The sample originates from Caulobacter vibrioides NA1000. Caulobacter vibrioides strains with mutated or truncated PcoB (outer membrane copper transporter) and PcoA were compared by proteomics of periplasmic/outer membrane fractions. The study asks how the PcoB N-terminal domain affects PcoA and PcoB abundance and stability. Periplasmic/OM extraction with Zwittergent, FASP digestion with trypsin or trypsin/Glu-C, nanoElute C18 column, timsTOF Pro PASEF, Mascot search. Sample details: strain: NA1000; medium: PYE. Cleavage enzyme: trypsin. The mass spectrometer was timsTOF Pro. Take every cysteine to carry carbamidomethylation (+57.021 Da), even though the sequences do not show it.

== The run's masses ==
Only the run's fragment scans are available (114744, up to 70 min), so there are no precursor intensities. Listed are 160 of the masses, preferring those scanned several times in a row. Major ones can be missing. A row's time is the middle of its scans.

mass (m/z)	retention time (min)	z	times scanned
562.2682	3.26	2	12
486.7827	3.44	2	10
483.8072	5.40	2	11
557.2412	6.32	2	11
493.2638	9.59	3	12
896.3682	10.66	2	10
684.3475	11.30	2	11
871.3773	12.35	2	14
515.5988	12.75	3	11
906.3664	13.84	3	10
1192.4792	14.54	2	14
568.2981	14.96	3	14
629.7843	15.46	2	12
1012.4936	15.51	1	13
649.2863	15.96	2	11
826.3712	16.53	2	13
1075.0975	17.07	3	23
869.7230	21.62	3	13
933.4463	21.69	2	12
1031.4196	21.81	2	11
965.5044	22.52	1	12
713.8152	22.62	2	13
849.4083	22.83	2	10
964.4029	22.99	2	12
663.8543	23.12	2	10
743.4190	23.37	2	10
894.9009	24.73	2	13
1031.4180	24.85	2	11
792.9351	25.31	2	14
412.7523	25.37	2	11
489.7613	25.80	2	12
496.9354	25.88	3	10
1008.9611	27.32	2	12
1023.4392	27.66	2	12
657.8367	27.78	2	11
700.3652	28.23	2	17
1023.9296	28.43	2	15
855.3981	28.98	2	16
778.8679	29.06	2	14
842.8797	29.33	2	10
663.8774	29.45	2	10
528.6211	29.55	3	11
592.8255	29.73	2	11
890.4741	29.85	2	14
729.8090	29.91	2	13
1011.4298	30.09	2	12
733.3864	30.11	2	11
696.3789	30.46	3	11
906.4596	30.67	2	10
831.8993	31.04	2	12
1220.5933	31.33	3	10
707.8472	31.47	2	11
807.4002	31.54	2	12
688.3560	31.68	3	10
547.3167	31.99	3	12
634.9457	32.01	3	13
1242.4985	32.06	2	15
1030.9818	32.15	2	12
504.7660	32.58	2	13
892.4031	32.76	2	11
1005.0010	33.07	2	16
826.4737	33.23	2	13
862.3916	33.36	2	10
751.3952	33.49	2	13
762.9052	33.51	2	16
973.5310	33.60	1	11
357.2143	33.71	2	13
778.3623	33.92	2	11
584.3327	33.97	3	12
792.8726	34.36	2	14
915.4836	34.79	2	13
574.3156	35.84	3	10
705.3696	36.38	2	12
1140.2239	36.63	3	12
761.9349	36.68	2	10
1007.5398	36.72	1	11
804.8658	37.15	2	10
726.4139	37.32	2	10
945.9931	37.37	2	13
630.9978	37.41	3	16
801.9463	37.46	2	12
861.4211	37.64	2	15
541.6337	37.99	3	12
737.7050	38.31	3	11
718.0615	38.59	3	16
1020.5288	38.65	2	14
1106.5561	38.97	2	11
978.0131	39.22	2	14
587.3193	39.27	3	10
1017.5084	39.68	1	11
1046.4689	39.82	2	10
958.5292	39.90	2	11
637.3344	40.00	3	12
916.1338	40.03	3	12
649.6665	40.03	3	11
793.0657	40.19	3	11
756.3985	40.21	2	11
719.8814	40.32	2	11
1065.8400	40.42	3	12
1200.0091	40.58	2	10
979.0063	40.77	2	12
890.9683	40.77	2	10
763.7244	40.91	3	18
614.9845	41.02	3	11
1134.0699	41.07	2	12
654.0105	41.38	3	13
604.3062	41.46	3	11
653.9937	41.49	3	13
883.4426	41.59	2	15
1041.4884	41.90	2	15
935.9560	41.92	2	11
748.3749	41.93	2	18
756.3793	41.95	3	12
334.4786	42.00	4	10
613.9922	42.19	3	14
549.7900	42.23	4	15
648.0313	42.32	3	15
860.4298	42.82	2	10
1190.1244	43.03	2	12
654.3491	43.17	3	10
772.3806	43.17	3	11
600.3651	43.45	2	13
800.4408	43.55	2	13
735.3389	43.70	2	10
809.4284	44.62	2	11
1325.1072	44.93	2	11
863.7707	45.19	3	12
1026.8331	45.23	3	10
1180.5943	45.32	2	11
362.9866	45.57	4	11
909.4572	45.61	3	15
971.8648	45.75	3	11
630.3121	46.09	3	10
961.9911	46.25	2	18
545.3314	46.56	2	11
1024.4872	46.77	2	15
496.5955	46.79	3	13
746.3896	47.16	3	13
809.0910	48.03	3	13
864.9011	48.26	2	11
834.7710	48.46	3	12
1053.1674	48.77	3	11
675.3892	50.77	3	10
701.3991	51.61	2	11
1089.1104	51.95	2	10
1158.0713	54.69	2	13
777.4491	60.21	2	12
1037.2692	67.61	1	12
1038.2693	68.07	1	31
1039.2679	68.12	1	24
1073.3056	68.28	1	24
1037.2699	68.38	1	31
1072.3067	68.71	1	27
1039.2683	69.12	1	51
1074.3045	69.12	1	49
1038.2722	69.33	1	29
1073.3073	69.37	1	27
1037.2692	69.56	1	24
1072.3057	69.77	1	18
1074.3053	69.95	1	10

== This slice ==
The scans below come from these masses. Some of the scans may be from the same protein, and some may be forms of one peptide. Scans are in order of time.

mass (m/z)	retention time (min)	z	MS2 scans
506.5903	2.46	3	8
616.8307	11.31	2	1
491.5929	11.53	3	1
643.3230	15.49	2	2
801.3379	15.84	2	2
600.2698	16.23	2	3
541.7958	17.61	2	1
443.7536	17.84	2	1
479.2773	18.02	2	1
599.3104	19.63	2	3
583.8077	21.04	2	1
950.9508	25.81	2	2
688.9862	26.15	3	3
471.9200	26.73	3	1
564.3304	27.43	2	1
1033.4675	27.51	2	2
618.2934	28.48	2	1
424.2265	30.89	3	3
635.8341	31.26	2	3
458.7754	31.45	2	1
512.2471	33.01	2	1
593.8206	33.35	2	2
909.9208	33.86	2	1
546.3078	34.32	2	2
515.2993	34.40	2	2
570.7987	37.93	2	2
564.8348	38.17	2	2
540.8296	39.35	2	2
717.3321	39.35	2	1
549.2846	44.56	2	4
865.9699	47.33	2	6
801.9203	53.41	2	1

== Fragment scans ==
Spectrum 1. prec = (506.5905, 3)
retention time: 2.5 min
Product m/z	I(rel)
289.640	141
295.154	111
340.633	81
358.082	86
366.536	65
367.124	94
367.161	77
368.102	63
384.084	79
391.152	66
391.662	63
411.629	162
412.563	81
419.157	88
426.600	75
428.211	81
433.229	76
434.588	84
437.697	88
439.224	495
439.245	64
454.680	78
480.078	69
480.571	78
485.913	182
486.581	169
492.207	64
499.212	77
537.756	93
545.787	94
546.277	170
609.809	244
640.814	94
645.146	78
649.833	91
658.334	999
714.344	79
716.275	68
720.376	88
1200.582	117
Top hit: TTPQGRPTTHEHR
How sure: 90%
Interpreted peaks: y4++ (289.64), y2-NH3 (295.15), b4 (428.21), y7++ (439.22), int. PQGR (439.25), y9++ (545.79), y10++ (609.81), y11-NH3++ (649.83), y11++ (658.33), b7-H2O (720.38), y10-H2O (1200.58)

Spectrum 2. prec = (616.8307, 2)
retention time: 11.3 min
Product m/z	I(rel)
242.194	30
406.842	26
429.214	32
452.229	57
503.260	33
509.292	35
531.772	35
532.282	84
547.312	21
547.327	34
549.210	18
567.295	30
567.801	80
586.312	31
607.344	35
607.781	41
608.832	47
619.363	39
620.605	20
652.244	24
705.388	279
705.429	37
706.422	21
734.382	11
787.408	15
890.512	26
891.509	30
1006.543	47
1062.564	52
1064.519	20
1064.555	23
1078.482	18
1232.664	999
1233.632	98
Top hit: VAGDGKGTTLTGR
How sure: 99%
Interpreted peaks: y10++ (503.26), y11++ (531.77), y5 (547.33), y12++ (567.30), y7 (705.39), b9 (787.41), y9 (890.51), y11 (1062.56), precursor (1232.66)

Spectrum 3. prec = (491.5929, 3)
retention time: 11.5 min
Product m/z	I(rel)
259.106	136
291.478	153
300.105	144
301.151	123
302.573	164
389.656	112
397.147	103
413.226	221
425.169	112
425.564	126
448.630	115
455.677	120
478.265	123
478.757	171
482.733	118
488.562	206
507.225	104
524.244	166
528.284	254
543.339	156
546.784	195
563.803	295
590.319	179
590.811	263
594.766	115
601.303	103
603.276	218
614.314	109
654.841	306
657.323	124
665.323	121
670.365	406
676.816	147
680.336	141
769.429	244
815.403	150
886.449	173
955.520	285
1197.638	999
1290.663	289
Top hit: FQAATGQVEKTHR
How sure: 99%
Interpreted peaks: b2-NH3 (259.11), int. AATG (301.15), y3 (413.23), y9++ (528.28), y10++ (563.80), y11-H2O++ (590.32), y11-NH3++ (590.81), y12-NH3++ (654.84), y5 (670.37), y6 (769.43), y11 (1197.64)

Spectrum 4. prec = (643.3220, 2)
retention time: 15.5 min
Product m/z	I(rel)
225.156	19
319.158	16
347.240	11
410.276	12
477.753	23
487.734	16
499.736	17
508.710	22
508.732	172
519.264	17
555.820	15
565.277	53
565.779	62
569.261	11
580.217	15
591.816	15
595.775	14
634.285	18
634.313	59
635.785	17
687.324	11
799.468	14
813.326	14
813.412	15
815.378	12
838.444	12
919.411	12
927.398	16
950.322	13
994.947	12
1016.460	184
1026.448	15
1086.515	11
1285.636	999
Top hit: GVLPAERDEDGK
How sure: 90%
Interpreted peaks: y3 (319.16), y9-H2O++ (499.74), y9++ (508.73), y10++ (565.28), y10++ iso1 (565.78), precursor-H2O++ (634.31), b8 (838.44), y8 (919.41), y9 (1016.46), precursor (1285.64)

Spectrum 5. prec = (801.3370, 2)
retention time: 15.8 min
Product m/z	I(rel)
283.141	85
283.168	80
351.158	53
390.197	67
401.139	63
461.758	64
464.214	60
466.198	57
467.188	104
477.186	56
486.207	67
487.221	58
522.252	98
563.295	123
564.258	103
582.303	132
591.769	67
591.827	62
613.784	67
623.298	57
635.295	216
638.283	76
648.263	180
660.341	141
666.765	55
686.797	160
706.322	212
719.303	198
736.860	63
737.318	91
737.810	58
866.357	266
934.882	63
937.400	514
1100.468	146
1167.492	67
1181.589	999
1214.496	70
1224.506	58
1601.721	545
Top hit: GATASNYACAAQCTR
How sure: 90%
Interpreted peaks: b4-H2O (283.14), y4 (564.26), y5 (635.30), b7-NH3 (648.26), y12++ (686.80), y6 (706.32), b8-NH3 (719.30), y13++ (737.32), y7 (866.36), y8 (937.40), y9 (1100.47), y10 (1214.50)

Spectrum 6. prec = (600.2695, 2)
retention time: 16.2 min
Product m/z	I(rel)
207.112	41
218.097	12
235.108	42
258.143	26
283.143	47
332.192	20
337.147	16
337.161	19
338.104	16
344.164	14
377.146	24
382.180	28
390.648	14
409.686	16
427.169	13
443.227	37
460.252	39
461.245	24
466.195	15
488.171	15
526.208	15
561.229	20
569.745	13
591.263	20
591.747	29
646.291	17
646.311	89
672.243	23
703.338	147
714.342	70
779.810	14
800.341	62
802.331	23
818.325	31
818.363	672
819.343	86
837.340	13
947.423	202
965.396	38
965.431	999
Top hit: AYFN[Deamidated]GGEQGQK
How sure: 99%
Interpreted peaks: a2 (207.11), b2 (235.11), y2-NH3 (258.14), y3 (332.19), int. FN[Deamidated]GG (377.15), b3 (382.18), y8++ (409.69), y4-NH3 (443.23), y4 (460.25), precursor-H2O++ (591.26), y6 (646.31), y7 (703.34), y8 (818.36), y9-H2O (947.42), y9 (965.43)

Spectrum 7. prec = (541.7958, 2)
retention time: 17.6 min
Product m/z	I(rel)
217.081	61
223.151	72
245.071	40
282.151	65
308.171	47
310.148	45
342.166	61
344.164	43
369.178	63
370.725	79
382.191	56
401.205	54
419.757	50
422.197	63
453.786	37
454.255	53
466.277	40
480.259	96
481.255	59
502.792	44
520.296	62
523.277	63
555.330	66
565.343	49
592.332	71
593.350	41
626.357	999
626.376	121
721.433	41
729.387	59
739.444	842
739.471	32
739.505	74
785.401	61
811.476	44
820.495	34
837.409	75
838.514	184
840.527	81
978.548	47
Top hit: DEVIATAHVK
How sure: 99%
Interpreted peaks: a2 (217.08), int. AHV (308.17), int. TAH (310.15), y8++ (419.76), y5 (555.33), y6 (626.36), y7-H2O (721.43), y7 (739.44), y8-H2O (820.50), b8 (837.41), y8 (838.51)

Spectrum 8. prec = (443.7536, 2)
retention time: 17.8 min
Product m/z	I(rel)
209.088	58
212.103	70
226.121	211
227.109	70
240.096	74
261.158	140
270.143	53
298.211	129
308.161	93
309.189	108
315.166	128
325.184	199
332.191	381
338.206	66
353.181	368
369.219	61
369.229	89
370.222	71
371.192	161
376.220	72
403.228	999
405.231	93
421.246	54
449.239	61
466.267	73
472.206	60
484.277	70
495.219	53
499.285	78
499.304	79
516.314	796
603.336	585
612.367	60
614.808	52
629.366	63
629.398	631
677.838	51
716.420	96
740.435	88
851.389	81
Top hit: EQLLAANK
How sure: 99%
Interpreted peaks: b2-H2O (240.10), y2 (261.16), int. LLA (298.21), y3-NH3 (315.17), y3 (332.19), b3-H2O (353.18), b3 (371.19), y4 (403.23), b4-H2O (466.27), b4 (484.28), y5-NH3 (499.29), y5 (516.31), y6-NH3 (612.37), y6 (629.40), y7-NH3 (740.44)

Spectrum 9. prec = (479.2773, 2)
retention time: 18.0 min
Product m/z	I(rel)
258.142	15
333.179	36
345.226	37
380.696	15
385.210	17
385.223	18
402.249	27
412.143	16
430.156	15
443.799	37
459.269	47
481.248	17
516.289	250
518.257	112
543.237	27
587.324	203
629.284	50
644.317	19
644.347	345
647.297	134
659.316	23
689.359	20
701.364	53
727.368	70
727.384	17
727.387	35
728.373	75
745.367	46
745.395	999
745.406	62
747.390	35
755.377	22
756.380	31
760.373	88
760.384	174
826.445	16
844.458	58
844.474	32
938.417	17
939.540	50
Top hit: IVTGAGGGLGR
How sure: 99%
Interpreted peaks: y3 (345.23), y4-NH3 (385.22), y4 (402.25), y5 (459.27), y6 (516.29), y7 (587.32), y8 (644.35), y9-H2O (727.38), y9-NH3 (728.37), y9 (745.40), y10-H2O (826.45), y10 (844.46)

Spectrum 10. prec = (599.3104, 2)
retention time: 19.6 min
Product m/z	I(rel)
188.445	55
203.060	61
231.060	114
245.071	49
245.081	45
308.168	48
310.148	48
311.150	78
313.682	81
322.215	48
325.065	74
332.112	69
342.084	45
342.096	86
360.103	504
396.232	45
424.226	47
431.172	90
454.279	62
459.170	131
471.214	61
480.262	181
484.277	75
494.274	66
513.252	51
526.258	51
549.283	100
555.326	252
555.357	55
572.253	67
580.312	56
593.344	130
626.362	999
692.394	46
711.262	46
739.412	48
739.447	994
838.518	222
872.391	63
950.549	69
Compared with scan 7, the neutral mass is about 115.03 Da heavier. Recurring here: that scan's y5, y6, y7 and y8.
Top hit: DDEVIATAHVK
How sure: 99%
Interpreted peaks: b2 (231.06), int. TAH (310.15), y6++ (313.68), a3 (332.11), b3-H2O (342.10), b3 (360.10), y4 (454.28), b4 (459.17), y9++ (484.28), b10++ (526.26), y5 (555.33), b5 (572.25), y6 (626.36), y7 (739.45), y8 (838.52), y9-NH3 (950.55)

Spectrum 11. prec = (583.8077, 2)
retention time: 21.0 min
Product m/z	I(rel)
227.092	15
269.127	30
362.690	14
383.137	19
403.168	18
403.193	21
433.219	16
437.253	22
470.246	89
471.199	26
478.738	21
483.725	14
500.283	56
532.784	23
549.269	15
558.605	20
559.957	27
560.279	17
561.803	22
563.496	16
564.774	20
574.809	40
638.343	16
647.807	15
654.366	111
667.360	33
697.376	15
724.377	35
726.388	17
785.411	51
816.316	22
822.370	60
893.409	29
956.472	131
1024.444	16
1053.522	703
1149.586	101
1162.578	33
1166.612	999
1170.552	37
Top hit: LPGNMAIGHTR
How sure: 99%
Interpreted peaks: y4 (470.25), int. PGNMA (471.20), y9++ (478.74), precursor-H2O++ (574.81), y6 (654.37), b7 (697.38), y7 (785.41), y9 (956.47), y10 (1053.52), precursor (1166.61)

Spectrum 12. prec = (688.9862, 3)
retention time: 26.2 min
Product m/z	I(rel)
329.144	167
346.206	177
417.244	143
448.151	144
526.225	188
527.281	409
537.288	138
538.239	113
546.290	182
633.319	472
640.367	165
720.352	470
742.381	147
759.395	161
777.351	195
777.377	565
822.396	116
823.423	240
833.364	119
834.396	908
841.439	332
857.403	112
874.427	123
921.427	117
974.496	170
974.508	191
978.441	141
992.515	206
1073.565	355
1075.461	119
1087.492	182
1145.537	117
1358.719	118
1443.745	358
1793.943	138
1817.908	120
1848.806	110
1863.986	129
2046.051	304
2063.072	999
Top hit: VVVNDLGGSMDGSGGSSEAAQK
How sure: 99%
Interpreted peaks: int. VND (329.14), y3 (346.21), y4 (417.24), b5 (527.28), y12-H2O++ (538.24), y5 (546.29), y6 (633.32), b6 (640.37), y7 (720.35), y8 (777.38), b9-H2O (823.42), y9 (834.40), b9 (841.44), y10 (921.43), y11 (978.44), y12-H2O (1075.46), b11 (1087.49), y20-H2O (1848.81)

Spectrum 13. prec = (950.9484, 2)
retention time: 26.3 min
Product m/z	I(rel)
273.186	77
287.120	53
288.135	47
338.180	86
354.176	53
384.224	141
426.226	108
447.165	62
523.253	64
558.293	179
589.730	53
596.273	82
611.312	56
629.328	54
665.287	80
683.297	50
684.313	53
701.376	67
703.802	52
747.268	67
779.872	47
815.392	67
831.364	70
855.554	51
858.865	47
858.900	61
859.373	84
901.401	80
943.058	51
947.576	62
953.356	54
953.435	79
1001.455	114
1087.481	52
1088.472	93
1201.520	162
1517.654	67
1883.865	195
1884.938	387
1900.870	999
Top hit: AIAQSSAANGEAFSEEYR
How sure: 90%
Interpreted peaks: y2 (338.18), b4 (384.22), b6 (558.29), y4 (596.27), b7-H2O (611.31), b7 (629.33), y5-H2O (665.29), y5 (683.30), y16++ (858.87), y16++ iso1 (859.37), y7 (901.40), y9 (1087.48), y10 (1201.52), y14 (1517.65), precursor (1900.87)

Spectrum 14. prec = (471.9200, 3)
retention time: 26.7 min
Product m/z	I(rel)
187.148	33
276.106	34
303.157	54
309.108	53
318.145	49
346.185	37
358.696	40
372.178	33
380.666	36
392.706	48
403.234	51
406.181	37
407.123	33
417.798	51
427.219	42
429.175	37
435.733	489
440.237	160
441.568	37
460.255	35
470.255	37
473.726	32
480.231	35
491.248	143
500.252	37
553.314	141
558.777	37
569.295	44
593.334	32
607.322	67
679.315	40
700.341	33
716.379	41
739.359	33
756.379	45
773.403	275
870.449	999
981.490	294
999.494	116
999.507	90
Top hit: TVTLEPGYLHQR
How sure: 99%
Interpreted peaks: int. PGY (318.15), y5++ (358.70), y7-NH3++ (427.22), y7++ (435.73), y3 (440.24), y8-H2O++ (491.25), y8++ (500.25), y4 (553.31), y10++ (607.32), y5 (716.38), y6-NH3 (756.38), y6 (773.40), y7 (870.45), y8-H2O (981.49), y8 (999.51)

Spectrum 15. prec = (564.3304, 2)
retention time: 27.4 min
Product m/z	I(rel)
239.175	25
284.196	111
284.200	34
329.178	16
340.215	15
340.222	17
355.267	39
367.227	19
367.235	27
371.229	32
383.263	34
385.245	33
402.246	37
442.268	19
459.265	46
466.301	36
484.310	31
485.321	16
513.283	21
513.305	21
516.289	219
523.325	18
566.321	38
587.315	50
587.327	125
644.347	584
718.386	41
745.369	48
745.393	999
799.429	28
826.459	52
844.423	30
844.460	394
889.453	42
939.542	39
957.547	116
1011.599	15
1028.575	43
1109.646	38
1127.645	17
Against scan 9, this peptide measures about 170.11 Da heavier. The peaks in common include scan 9's y4, y5, y6, y7, y8, y9 and y10.
Top hit: VAIVTGAGGGLGR
How sure: 99%
Interpreted peaks: b3 (284.20), int. VTGA (329.18), a4 (355.27), int. IVTG (371.23), b4 (383.26), int. AIVT (385.25), y4 (402.25), y5 (459.27), b5-H2O (466.30), b5 (484.31), y6 (516.29), b6-H2O (523.33), y7 (587.33), y8 (644.35), y9 (745.39), y10-H2O (826.46), y10 (844.46), y11-H2O (939.54), y11 (957.55), y12 (1028.58), precursor (1127.65)

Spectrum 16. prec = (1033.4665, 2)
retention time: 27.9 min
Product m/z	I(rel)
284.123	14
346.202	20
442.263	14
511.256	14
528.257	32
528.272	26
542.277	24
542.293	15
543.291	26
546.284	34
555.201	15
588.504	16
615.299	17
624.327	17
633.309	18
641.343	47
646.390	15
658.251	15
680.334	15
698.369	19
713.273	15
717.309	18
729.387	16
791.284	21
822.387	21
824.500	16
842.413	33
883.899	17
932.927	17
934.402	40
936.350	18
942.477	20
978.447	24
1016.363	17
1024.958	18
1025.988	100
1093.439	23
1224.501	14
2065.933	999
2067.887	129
Compared with scan 12, the neutral mass is about 0.98 Da heavier. Shared peaks include scan 12's y3, y5, y6 and y11. Moved by the same mass: scan 12's b5 to 528.27, b6 to 641.34, b9 to 842.41.
Top hit: VVVN[Deamidated]DLGGSMDGSGGSSEAAQK
How sure: 85%
Interpreted peaks: y3 (346.20), b5 (528.27), y5 (546.28), y6-H2O (615.30), b6-NH3 (624.33), y6 (633.31), b6 (641.34), b7 (698.37), b9 (842.41), y20++ (934.40), y11 (978.45), precursor-NH3++ (1024.96), y13 (1224.50)

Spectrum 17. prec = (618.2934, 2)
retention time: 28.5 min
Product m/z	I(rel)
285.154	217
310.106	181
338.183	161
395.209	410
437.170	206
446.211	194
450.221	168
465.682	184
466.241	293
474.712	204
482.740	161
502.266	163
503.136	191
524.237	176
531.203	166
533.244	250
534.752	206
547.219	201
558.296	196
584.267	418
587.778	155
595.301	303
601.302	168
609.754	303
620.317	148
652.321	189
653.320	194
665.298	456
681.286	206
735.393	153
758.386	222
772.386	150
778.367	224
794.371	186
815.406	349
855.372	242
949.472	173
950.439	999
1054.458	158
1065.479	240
Top hit: AVNPDSWAGYR
How sure: 99%
Interpreted peaks: b3 (285.15), y2 (338.18), y3 (395.21), y4 (466.24), y9-H2O++ (524.24), y9++ (533.24), b6 (584.27), y5 (652.32), y9 (1065.48)

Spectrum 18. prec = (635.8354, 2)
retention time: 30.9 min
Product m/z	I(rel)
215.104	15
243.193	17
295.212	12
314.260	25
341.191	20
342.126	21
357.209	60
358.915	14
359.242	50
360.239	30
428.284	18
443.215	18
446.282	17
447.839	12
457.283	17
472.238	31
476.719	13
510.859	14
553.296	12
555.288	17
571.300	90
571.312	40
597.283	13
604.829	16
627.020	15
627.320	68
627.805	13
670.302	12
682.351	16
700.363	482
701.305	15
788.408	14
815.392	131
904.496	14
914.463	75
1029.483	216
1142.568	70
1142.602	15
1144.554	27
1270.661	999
Top hit: KLDVDPEDALR
How sure: 99%
Interpreted peaks: int. DV (215.10), b3 (357.21), y3 (359.24), int. LDVD (443.22), b5-H2O (553.30), b5 (571.31), precursor-NH3++ (627.32), y6-H2O (682.35), y6 (700.36), y7 (815.39), y8 (914.46), y9 (1029.48), y10 (1142.57), precursor (1270.66)

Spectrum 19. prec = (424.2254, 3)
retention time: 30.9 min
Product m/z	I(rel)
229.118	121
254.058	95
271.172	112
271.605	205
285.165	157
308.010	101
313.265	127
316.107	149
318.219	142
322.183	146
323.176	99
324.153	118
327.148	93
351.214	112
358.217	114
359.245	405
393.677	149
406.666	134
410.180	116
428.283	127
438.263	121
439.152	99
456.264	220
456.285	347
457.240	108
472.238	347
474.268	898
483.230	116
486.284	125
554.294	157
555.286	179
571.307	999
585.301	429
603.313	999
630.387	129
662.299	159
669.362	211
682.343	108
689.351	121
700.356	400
Same neutral mass as scan 18, at another charge and at about the same time. The peaks in common include that scan's b5, y3 and y6.
Top hit: KLDVDPEDALR
How sure: 99%
Interpreted peaks: int. LD (229.12), y2-NH3 (271.17), y3 (359.25), b4-H2O (438.26), y4-H2O (456.26), b4 (456.29), y4-NH3 (457.24), y4 (474.27), b9-H2O++ (483.23), b5 (571.31), y5-H2O (585.30), y5 (603.31), y6-H2O (682.34), y6 (700.36)

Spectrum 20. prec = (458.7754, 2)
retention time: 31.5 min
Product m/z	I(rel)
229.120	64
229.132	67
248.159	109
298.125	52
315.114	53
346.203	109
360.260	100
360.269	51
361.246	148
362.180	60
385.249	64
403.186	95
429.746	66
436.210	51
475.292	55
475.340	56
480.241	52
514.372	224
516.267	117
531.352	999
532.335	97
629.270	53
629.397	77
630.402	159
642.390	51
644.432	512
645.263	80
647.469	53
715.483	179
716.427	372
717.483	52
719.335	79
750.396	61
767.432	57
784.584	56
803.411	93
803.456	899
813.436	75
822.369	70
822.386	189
Top hit: ISSDLIIR
How sure: 99%
Interpreted peaks: b4 (403.19), y4 (514.37), b5 (516.27), y5 (629.40), y6 (716.43), y7 (803.46)

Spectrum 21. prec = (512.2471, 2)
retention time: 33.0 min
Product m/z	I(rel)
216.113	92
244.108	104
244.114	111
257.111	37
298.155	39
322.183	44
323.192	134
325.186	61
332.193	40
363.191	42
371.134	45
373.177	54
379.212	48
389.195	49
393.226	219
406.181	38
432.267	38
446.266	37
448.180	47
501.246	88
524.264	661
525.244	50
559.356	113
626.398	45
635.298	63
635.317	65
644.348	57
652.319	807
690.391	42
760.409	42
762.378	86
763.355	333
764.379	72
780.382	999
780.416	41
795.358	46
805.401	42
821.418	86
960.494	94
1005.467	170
Top hit: GWQQMAFR
How sure: 99%
Interpreted peaks: a2 (216.11), b2 (244.11), y2 (322.18), y3 (393.23), y4 (524.26), y5-NH3 (635.30), y5 (652.32), y6-NH3 (763.36), y6 (780.38)

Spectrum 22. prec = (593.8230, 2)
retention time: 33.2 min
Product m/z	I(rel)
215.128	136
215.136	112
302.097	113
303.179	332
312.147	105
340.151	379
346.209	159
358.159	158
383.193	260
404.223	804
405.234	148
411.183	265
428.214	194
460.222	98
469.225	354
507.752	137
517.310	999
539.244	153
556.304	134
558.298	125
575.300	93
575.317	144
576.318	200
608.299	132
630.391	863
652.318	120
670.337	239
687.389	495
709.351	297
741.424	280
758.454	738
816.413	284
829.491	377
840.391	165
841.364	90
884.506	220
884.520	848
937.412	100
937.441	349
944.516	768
Top hit: ELDAQLITGAR
How sure: 99%
Interpreted peaks: a2 (215.14), y3 (303.18), b3-H2O (340.15), b3 (358.16), y4 (404.22), b4-H2O (411.18), int. LDAQ (428.21), y5 (517.31), b5-H2O (539.24), y6 (630.39), b6-H2O (652.32), b6 (670.34), y7-NH3 (741.42), y7 (758.45), y8 (829.49), y9 (944.52)

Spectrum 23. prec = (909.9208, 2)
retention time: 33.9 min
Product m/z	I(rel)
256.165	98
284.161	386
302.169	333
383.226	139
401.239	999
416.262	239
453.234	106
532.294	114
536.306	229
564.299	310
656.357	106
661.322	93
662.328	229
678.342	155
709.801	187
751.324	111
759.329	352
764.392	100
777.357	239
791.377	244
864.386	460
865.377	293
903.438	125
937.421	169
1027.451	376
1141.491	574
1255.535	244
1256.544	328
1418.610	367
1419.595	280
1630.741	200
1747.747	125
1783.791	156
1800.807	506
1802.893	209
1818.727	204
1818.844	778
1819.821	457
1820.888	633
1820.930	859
Top hit: STIVYNNYSDMDQLR
How sure: 99%
Interpreted peaks: b3-H2O (284.16), b3 (302.17), b4-H2O (383.23), b4 (401.24), y3 (416.26), a5 (536.31), b5 (564.30), b6-NH3 (661.32), y5 (662.33), b6 (678.34), y11++ (709.80), y12++ (759.33), y6 (777.36), y7 (864.39), y8 (1027.45), y9 (1141.49), y10 (1255.54), y10 iso1 (1256.54), y11 (1418.61), y13 (1630.74)

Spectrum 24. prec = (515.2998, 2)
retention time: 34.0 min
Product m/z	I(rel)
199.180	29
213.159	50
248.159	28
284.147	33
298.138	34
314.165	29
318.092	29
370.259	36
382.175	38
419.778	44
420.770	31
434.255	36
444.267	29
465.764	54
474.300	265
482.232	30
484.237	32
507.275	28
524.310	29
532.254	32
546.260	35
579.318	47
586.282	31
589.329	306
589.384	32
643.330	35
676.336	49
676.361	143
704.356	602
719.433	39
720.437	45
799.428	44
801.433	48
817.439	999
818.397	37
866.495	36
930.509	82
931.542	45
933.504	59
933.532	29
Top hit: VLIDDSIVR
How sure: 99%
Interpreted peaks: b2 (213.16), int. DDS (318.09), y8++ (465.76), y4 (474.30), y5 (589.33), b6 (643.33), y6 (704.36), y7-H2O (799.43), y7 (817.44)

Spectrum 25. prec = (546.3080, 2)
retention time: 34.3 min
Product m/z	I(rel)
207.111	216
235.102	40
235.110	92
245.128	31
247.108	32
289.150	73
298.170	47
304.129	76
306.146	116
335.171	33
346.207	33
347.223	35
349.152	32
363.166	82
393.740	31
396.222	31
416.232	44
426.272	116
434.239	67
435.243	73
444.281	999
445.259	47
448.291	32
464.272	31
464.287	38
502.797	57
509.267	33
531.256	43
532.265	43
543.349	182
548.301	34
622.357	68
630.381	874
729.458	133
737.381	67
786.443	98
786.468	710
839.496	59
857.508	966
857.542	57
Top hit: SFAGVSVPISK
How sure: 99%
Interpreted peaks: a2 (207.11), b2 (235.11), b3 (306.15), a4 (335.17), y3 (347.22), b4 (363.17), y8++ (393.74), y4-H2O (426.27), y4 (444.28), y10++ (502.80), b6-H2O (531.26), y5 (543.35), y6 (630.38), y7 (729.46), y8 (786.47), y9-H2O (839.50), y9 (857.51)

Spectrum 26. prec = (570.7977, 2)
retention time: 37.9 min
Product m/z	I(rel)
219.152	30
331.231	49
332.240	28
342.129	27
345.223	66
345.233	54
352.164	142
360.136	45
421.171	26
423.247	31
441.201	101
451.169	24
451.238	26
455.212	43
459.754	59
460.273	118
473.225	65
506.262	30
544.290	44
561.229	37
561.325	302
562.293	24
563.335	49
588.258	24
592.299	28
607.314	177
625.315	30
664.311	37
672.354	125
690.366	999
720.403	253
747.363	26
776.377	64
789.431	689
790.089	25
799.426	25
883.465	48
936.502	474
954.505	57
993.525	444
Top hit: FGFVETELAK
How sure: 99%
Interpreted peaks: y3 (331.23), b3 (352.16), b4 (451.24), y8-H2O++ (459.75), y4 (460.27), int. ETEL (473.23), y5-NH3 (544.29), y5 (561.33), precursor-NH3++ (562.29), y6-H2O (672.35), y6 (690.37), y7 (789.43), y8 (936.50), y9 (993.53)
Likely co-fragmented peptide: ADAYIFDAVR, 2+, precursor 570.79. Ions: y3 (345.22), b4 (421.17), y6 (720.40), y7 (883.47), y8 (954.51)

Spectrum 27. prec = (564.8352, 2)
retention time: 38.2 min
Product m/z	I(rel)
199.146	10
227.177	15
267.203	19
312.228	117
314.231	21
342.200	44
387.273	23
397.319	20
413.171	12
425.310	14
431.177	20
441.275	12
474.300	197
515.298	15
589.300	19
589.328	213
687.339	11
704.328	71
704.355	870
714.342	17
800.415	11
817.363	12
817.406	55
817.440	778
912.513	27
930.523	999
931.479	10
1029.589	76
Against scan 24, this peptide measures about 99.07 Da heavier. The peaks in common include scan 24's y4, y5, y6 and y7. Moved by the same mass, divided by the ion's charge: scan 24's b2 to 312.23 (b3 here), y8++ to 515.30 (y9++ here).
Top hit: VVLIDDSIVR
How sure: 99%
Interpreted peaks: b2 (199.15), int. LI (227.18), b3 (312.23), int. LID (342.20), y3 (387.27), a4 (397.32), b4 (425.31), int. IDDS (431.18), y4 (474.30), y9++ (515.30), y5 (589.33), y6 (704.36), y7-NH3 (800.42), y7 (817.44), y8-H2O (912.51), y8 (930.52), y9 (1029.59)

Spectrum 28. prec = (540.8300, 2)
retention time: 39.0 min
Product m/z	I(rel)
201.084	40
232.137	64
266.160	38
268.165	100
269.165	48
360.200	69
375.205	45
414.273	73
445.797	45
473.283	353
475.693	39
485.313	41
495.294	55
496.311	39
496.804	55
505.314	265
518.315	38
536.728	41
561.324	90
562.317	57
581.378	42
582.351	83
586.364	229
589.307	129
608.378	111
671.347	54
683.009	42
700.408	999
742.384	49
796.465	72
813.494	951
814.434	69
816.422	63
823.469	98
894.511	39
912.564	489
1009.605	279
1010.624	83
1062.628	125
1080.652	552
Top hit: APVINLLQGR
How sure: 99%
Interpreted peaks: y2 (232.14), b3 (268.17), y3 (360.20), y4 (473.28), b5 (495.29), y9-NH3++ (496.80), y9++ (505.31), y5 (586.36), b6 (608.38), y6 (700.41), y7-NH3 (796.47), y7 (813.49), y8 (912.56), y9 (1009.61), precursor (1080.65)

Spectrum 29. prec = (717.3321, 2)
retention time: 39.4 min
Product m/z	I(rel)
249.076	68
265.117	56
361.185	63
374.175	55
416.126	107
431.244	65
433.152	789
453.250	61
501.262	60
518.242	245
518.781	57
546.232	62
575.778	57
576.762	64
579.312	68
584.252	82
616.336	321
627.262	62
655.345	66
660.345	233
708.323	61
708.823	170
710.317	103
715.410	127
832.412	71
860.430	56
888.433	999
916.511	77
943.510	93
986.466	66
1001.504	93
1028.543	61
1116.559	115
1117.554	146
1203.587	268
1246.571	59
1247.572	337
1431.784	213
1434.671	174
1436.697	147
Top hit: WMDLPMGSAAQAR
How sure: 90%
Interpreted peaks: b3 (433.15), y10++ (501.26), a4 (518.24), b4 (546.23), y7 (660.35), precursor-H2O++ (708.32), precursor-NH3++ (708.82), y9 (888.43), y10 (1001.50), y11 (1116.56), y11 iso1 (1117.55), y12 (1247.57)

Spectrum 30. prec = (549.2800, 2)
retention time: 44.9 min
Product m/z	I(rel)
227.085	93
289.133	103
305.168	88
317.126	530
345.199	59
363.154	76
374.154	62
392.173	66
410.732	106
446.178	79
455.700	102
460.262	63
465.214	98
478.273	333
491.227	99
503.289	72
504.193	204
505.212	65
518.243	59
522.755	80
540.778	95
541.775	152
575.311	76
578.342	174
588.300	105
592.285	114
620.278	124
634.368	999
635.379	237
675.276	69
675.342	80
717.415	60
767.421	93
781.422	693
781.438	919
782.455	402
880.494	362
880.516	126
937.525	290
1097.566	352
Top hit: CGVFGVFGVR
How sure: 99%
Interpreted peaks: a3 (289.13), b3 (317.13), b4-H2O (446.18), y4-H2O (460.26), y4 (478.27), precursor-NH3++ (540.78), a6 (592.29), b6 (620.28), y6 (634.37), y7 (781.44), y8 (880.49), y9 (937.53)

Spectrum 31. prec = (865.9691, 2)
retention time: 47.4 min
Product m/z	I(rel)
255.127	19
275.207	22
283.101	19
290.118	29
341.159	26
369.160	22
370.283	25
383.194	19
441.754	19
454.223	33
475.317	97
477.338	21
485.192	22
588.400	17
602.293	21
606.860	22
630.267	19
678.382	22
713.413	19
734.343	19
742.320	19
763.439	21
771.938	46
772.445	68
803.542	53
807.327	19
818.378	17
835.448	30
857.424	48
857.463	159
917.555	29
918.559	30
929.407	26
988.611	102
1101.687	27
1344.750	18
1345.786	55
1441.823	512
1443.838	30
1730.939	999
Top hit: GMTPDQLADTLISLKK
How sure: 99%
Interpreted peaks: y2 (275.21), b3 (290.12), b4-H2O (369.16), y3-H2O (370.28), y4 (475.32), y5 (588.40), y11-NH3++ (606.86), b6 (630.27), y14-NH3++ (763.44), y14++ (771.94), y14++ iso1 (772.45), precursor-NH3++ (857.46), y8 (917.56), y8 iso1 (918.56), b9 (929.41), y9 (988.61), y10 (1101.69), y12 (1344.75), y13 (1441.82), precursor (1730.94)

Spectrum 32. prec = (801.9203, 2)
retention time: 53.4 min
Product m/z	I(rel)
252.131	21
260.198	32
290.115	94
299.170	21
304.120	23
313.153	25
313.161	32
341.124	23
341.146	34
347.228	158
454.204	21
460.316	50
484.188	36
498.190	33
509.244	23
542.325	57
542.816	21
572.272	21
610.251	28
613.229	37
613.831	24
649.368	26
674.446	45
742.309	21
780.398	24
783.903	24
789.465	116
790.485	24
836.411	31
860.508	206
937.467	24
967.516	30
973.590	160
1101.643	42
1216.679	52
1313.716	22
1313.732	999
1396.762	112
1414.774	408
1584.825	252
Against scan 31, the neutral mass is about 128.10 Da lighter. Shared peaks include scan 31's b3. Moved by the same mass: that scan's y4 to 347.23 (y3 here), y8 to 789.47 (y7 here), y9 to 860.51 (y8 here), y10 to 973.59 (y9 here), y12 to 1216.68 (y11 here).
Top hit: GMTPDQLADTLISLK
How sure: 99%
Interpreted peaks: y2 (260.20), b3 (290.12), int. PDQ (341.15), y3 (347.23), y4 (460.32), b5-H2O (484.19), y10-H2O++ (542.33), y10-NH3++ (542.82), b6-NH3 (613.23), y6 (674.45), y7 (789.47), y8 (860.51), y9 (973.59), y10 (1101.64), y11 (1216.68), y12 (1313.73), y13-H2O (1396.76), y13 (1414.77)

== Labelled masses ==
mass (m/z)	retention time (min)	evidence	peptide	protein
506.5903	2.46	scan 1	TTPQGRPTTHEHR	DUF2490 domain-containing protein (A0A0H3C723)
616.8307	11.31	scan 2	VAGDGKGTTLTGR	DUF2490 domain-containing protein (A0A0H3C723)
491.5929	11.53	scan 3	FQAATGQVEKTHR	rpmC
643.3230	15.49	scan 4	GVLPAERDEDGK	Uncharacterized protein (A0A0H3C3U6)
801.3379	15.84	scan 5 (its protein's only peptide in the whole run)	GATASNYACAAQCTR	cpaI (rests on one peptide)
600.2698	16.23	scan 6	AYFN[Deamidated]GGEQGQK	Short-chain alcohol dehydrogenase (A0A0H3C9R0)
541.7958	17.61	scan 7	DEVIATAHVK	Uncharacterized protein (A0A0H3C3U6)
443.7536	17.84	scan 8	EQLLAANK	purF
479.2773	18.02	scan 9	IVTGAGGGLGR	Short-chain alcohol dehydrogenase (A0A0H3C9R0)
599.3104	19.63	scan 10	DDEVIATAHVK	Uncharacterized protein (A0A0H3C3U6)
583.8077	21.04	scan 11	LPGNMAIGHTR	purF
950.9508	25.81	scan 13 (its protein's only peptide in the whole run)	AIAQSSAANGEAFSEEYR	histidine kinase (A0A0H3C6I8) (rests on one peptide)
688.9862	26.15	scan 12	VVVNDLGGSMDGSGGSSEAAQK	Short-chain alcohol dehydrogenase (A0A0H3C9R0)
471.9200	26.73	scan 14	TVTLEPGYLHQR	DUF2490 domain-containing protein (A0A0H3C723)
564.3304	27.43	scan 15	VAIVTGAGGGLGR	Short-chain alcohol dehydrogenase (A0A0H3C9R0)
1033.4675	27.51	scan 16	VVVN[Deamidated]DLGGSMDGSGGSSEAAQK	Short-chain alcohol dehydrogenase (A0A0H3C9R0)
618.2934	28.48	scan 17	AVNPDSWAGYR	Alkaline phosphatase (A0A0H3C7W8)
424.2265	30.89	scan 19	KLDVDPEDALR	Nucleoside triphosphate pyrophosphohydrolase (A0A0H3C8A3)
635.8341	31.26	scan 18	KLDVDPEDALR	Nucleoside triphosphate pyrophosphohydrolase (A0A0H3C8A3)
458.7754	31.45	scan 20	ISSDLIIR	Type II secretion pathway protein L (A0A0H3C657)
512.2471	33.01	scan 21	GWQQMAFR	DUF2490 domain-containing protein (A0A0H3C723)
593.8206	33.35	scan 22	ELDAQLITGAR	Type II secretion pathway protein L (A0A0H3C657)
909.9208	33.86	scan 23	STIVYNNYSDMDQLR	Type II secretion pathway protein L (A0A0H3C657)
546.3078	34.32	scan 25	SFAGVSVPISK	DUF2490 domain-containing protein (A0A0H3C723)
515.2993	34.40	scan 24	VLIDDSIVR	purF
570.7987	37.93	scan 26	FGFVETELAK	Nucleoside triphosphate pyrophosphohydrolase (A0A0H3C8A3)
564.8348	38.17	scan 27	VVLIDDSIVR	purF
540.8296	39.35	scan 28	APVINLLQGR	Type II secretion pathway protein L (A0A0H3C657)
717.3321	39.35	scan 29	WMDLPMGSAAQAR	Type II secretion pathway protein L (A0A0H3C657)
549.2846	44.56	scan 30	CGVFGVFGVR	purF
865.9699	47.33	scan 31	GMTPDQLADTLISLKK	rpmC
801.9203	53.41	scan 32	GMTPDQLADTLISLK	rpmC

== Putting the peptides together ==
- Scans 1, 2, 14, 21 and 25: 5 peptides of DUF2490 domain-containing protein (CCNA_01347, A0A0H3C723). These scans cover residues 105-138 and 198-220 of its 241 residues.
- Scans 3, 31 and 32: 3 peptides of Large ribosomal subunit protein uL29 (rpmC, B8H4E2). These scans cover residues 8-23 and 30-42 of its 63 residues.
- Scans 4, 7 and 10: 3 peptides of Uncharacterized protein (CCNA_00484, A0A0H3C3U6). These scans cover residues 27-37 and 84-95 of its 233 residues.
- Scans 6, 9, 12, 15 and 16: 4 peptides of Short-chain alcohol dehydrogenase (CCNA_02178, A0A0H3C9R0). These scans cover residues 10-22, 35-56 and 283-293 of its 301 residues.
- Scans 8, 11, 24, 27 and 30: 5 peptides of Amidophosphoribosyltransferase (purF, A0A0H3C8U0). These scans cover residues 28-37, 90-100, 368-377 and 419-426 of its 500 residues.
- Scans 18, 19 and 26: 2 peptides of Nucleoside triphosphate pyrophosphohydrolase (CCNA_01821, A0A0H3C8A3). These scans cover residues 219-229 and 239-248 of its 275 residues.
- Scans 20, 22, 23, 28 and 29: 5 peptides of Type II secretion pathway protein L (CCNA_00180, A0A0H3C657). These scans cover residues 62-74, 188-208, 322-336 and 358-365 of its 368 residues.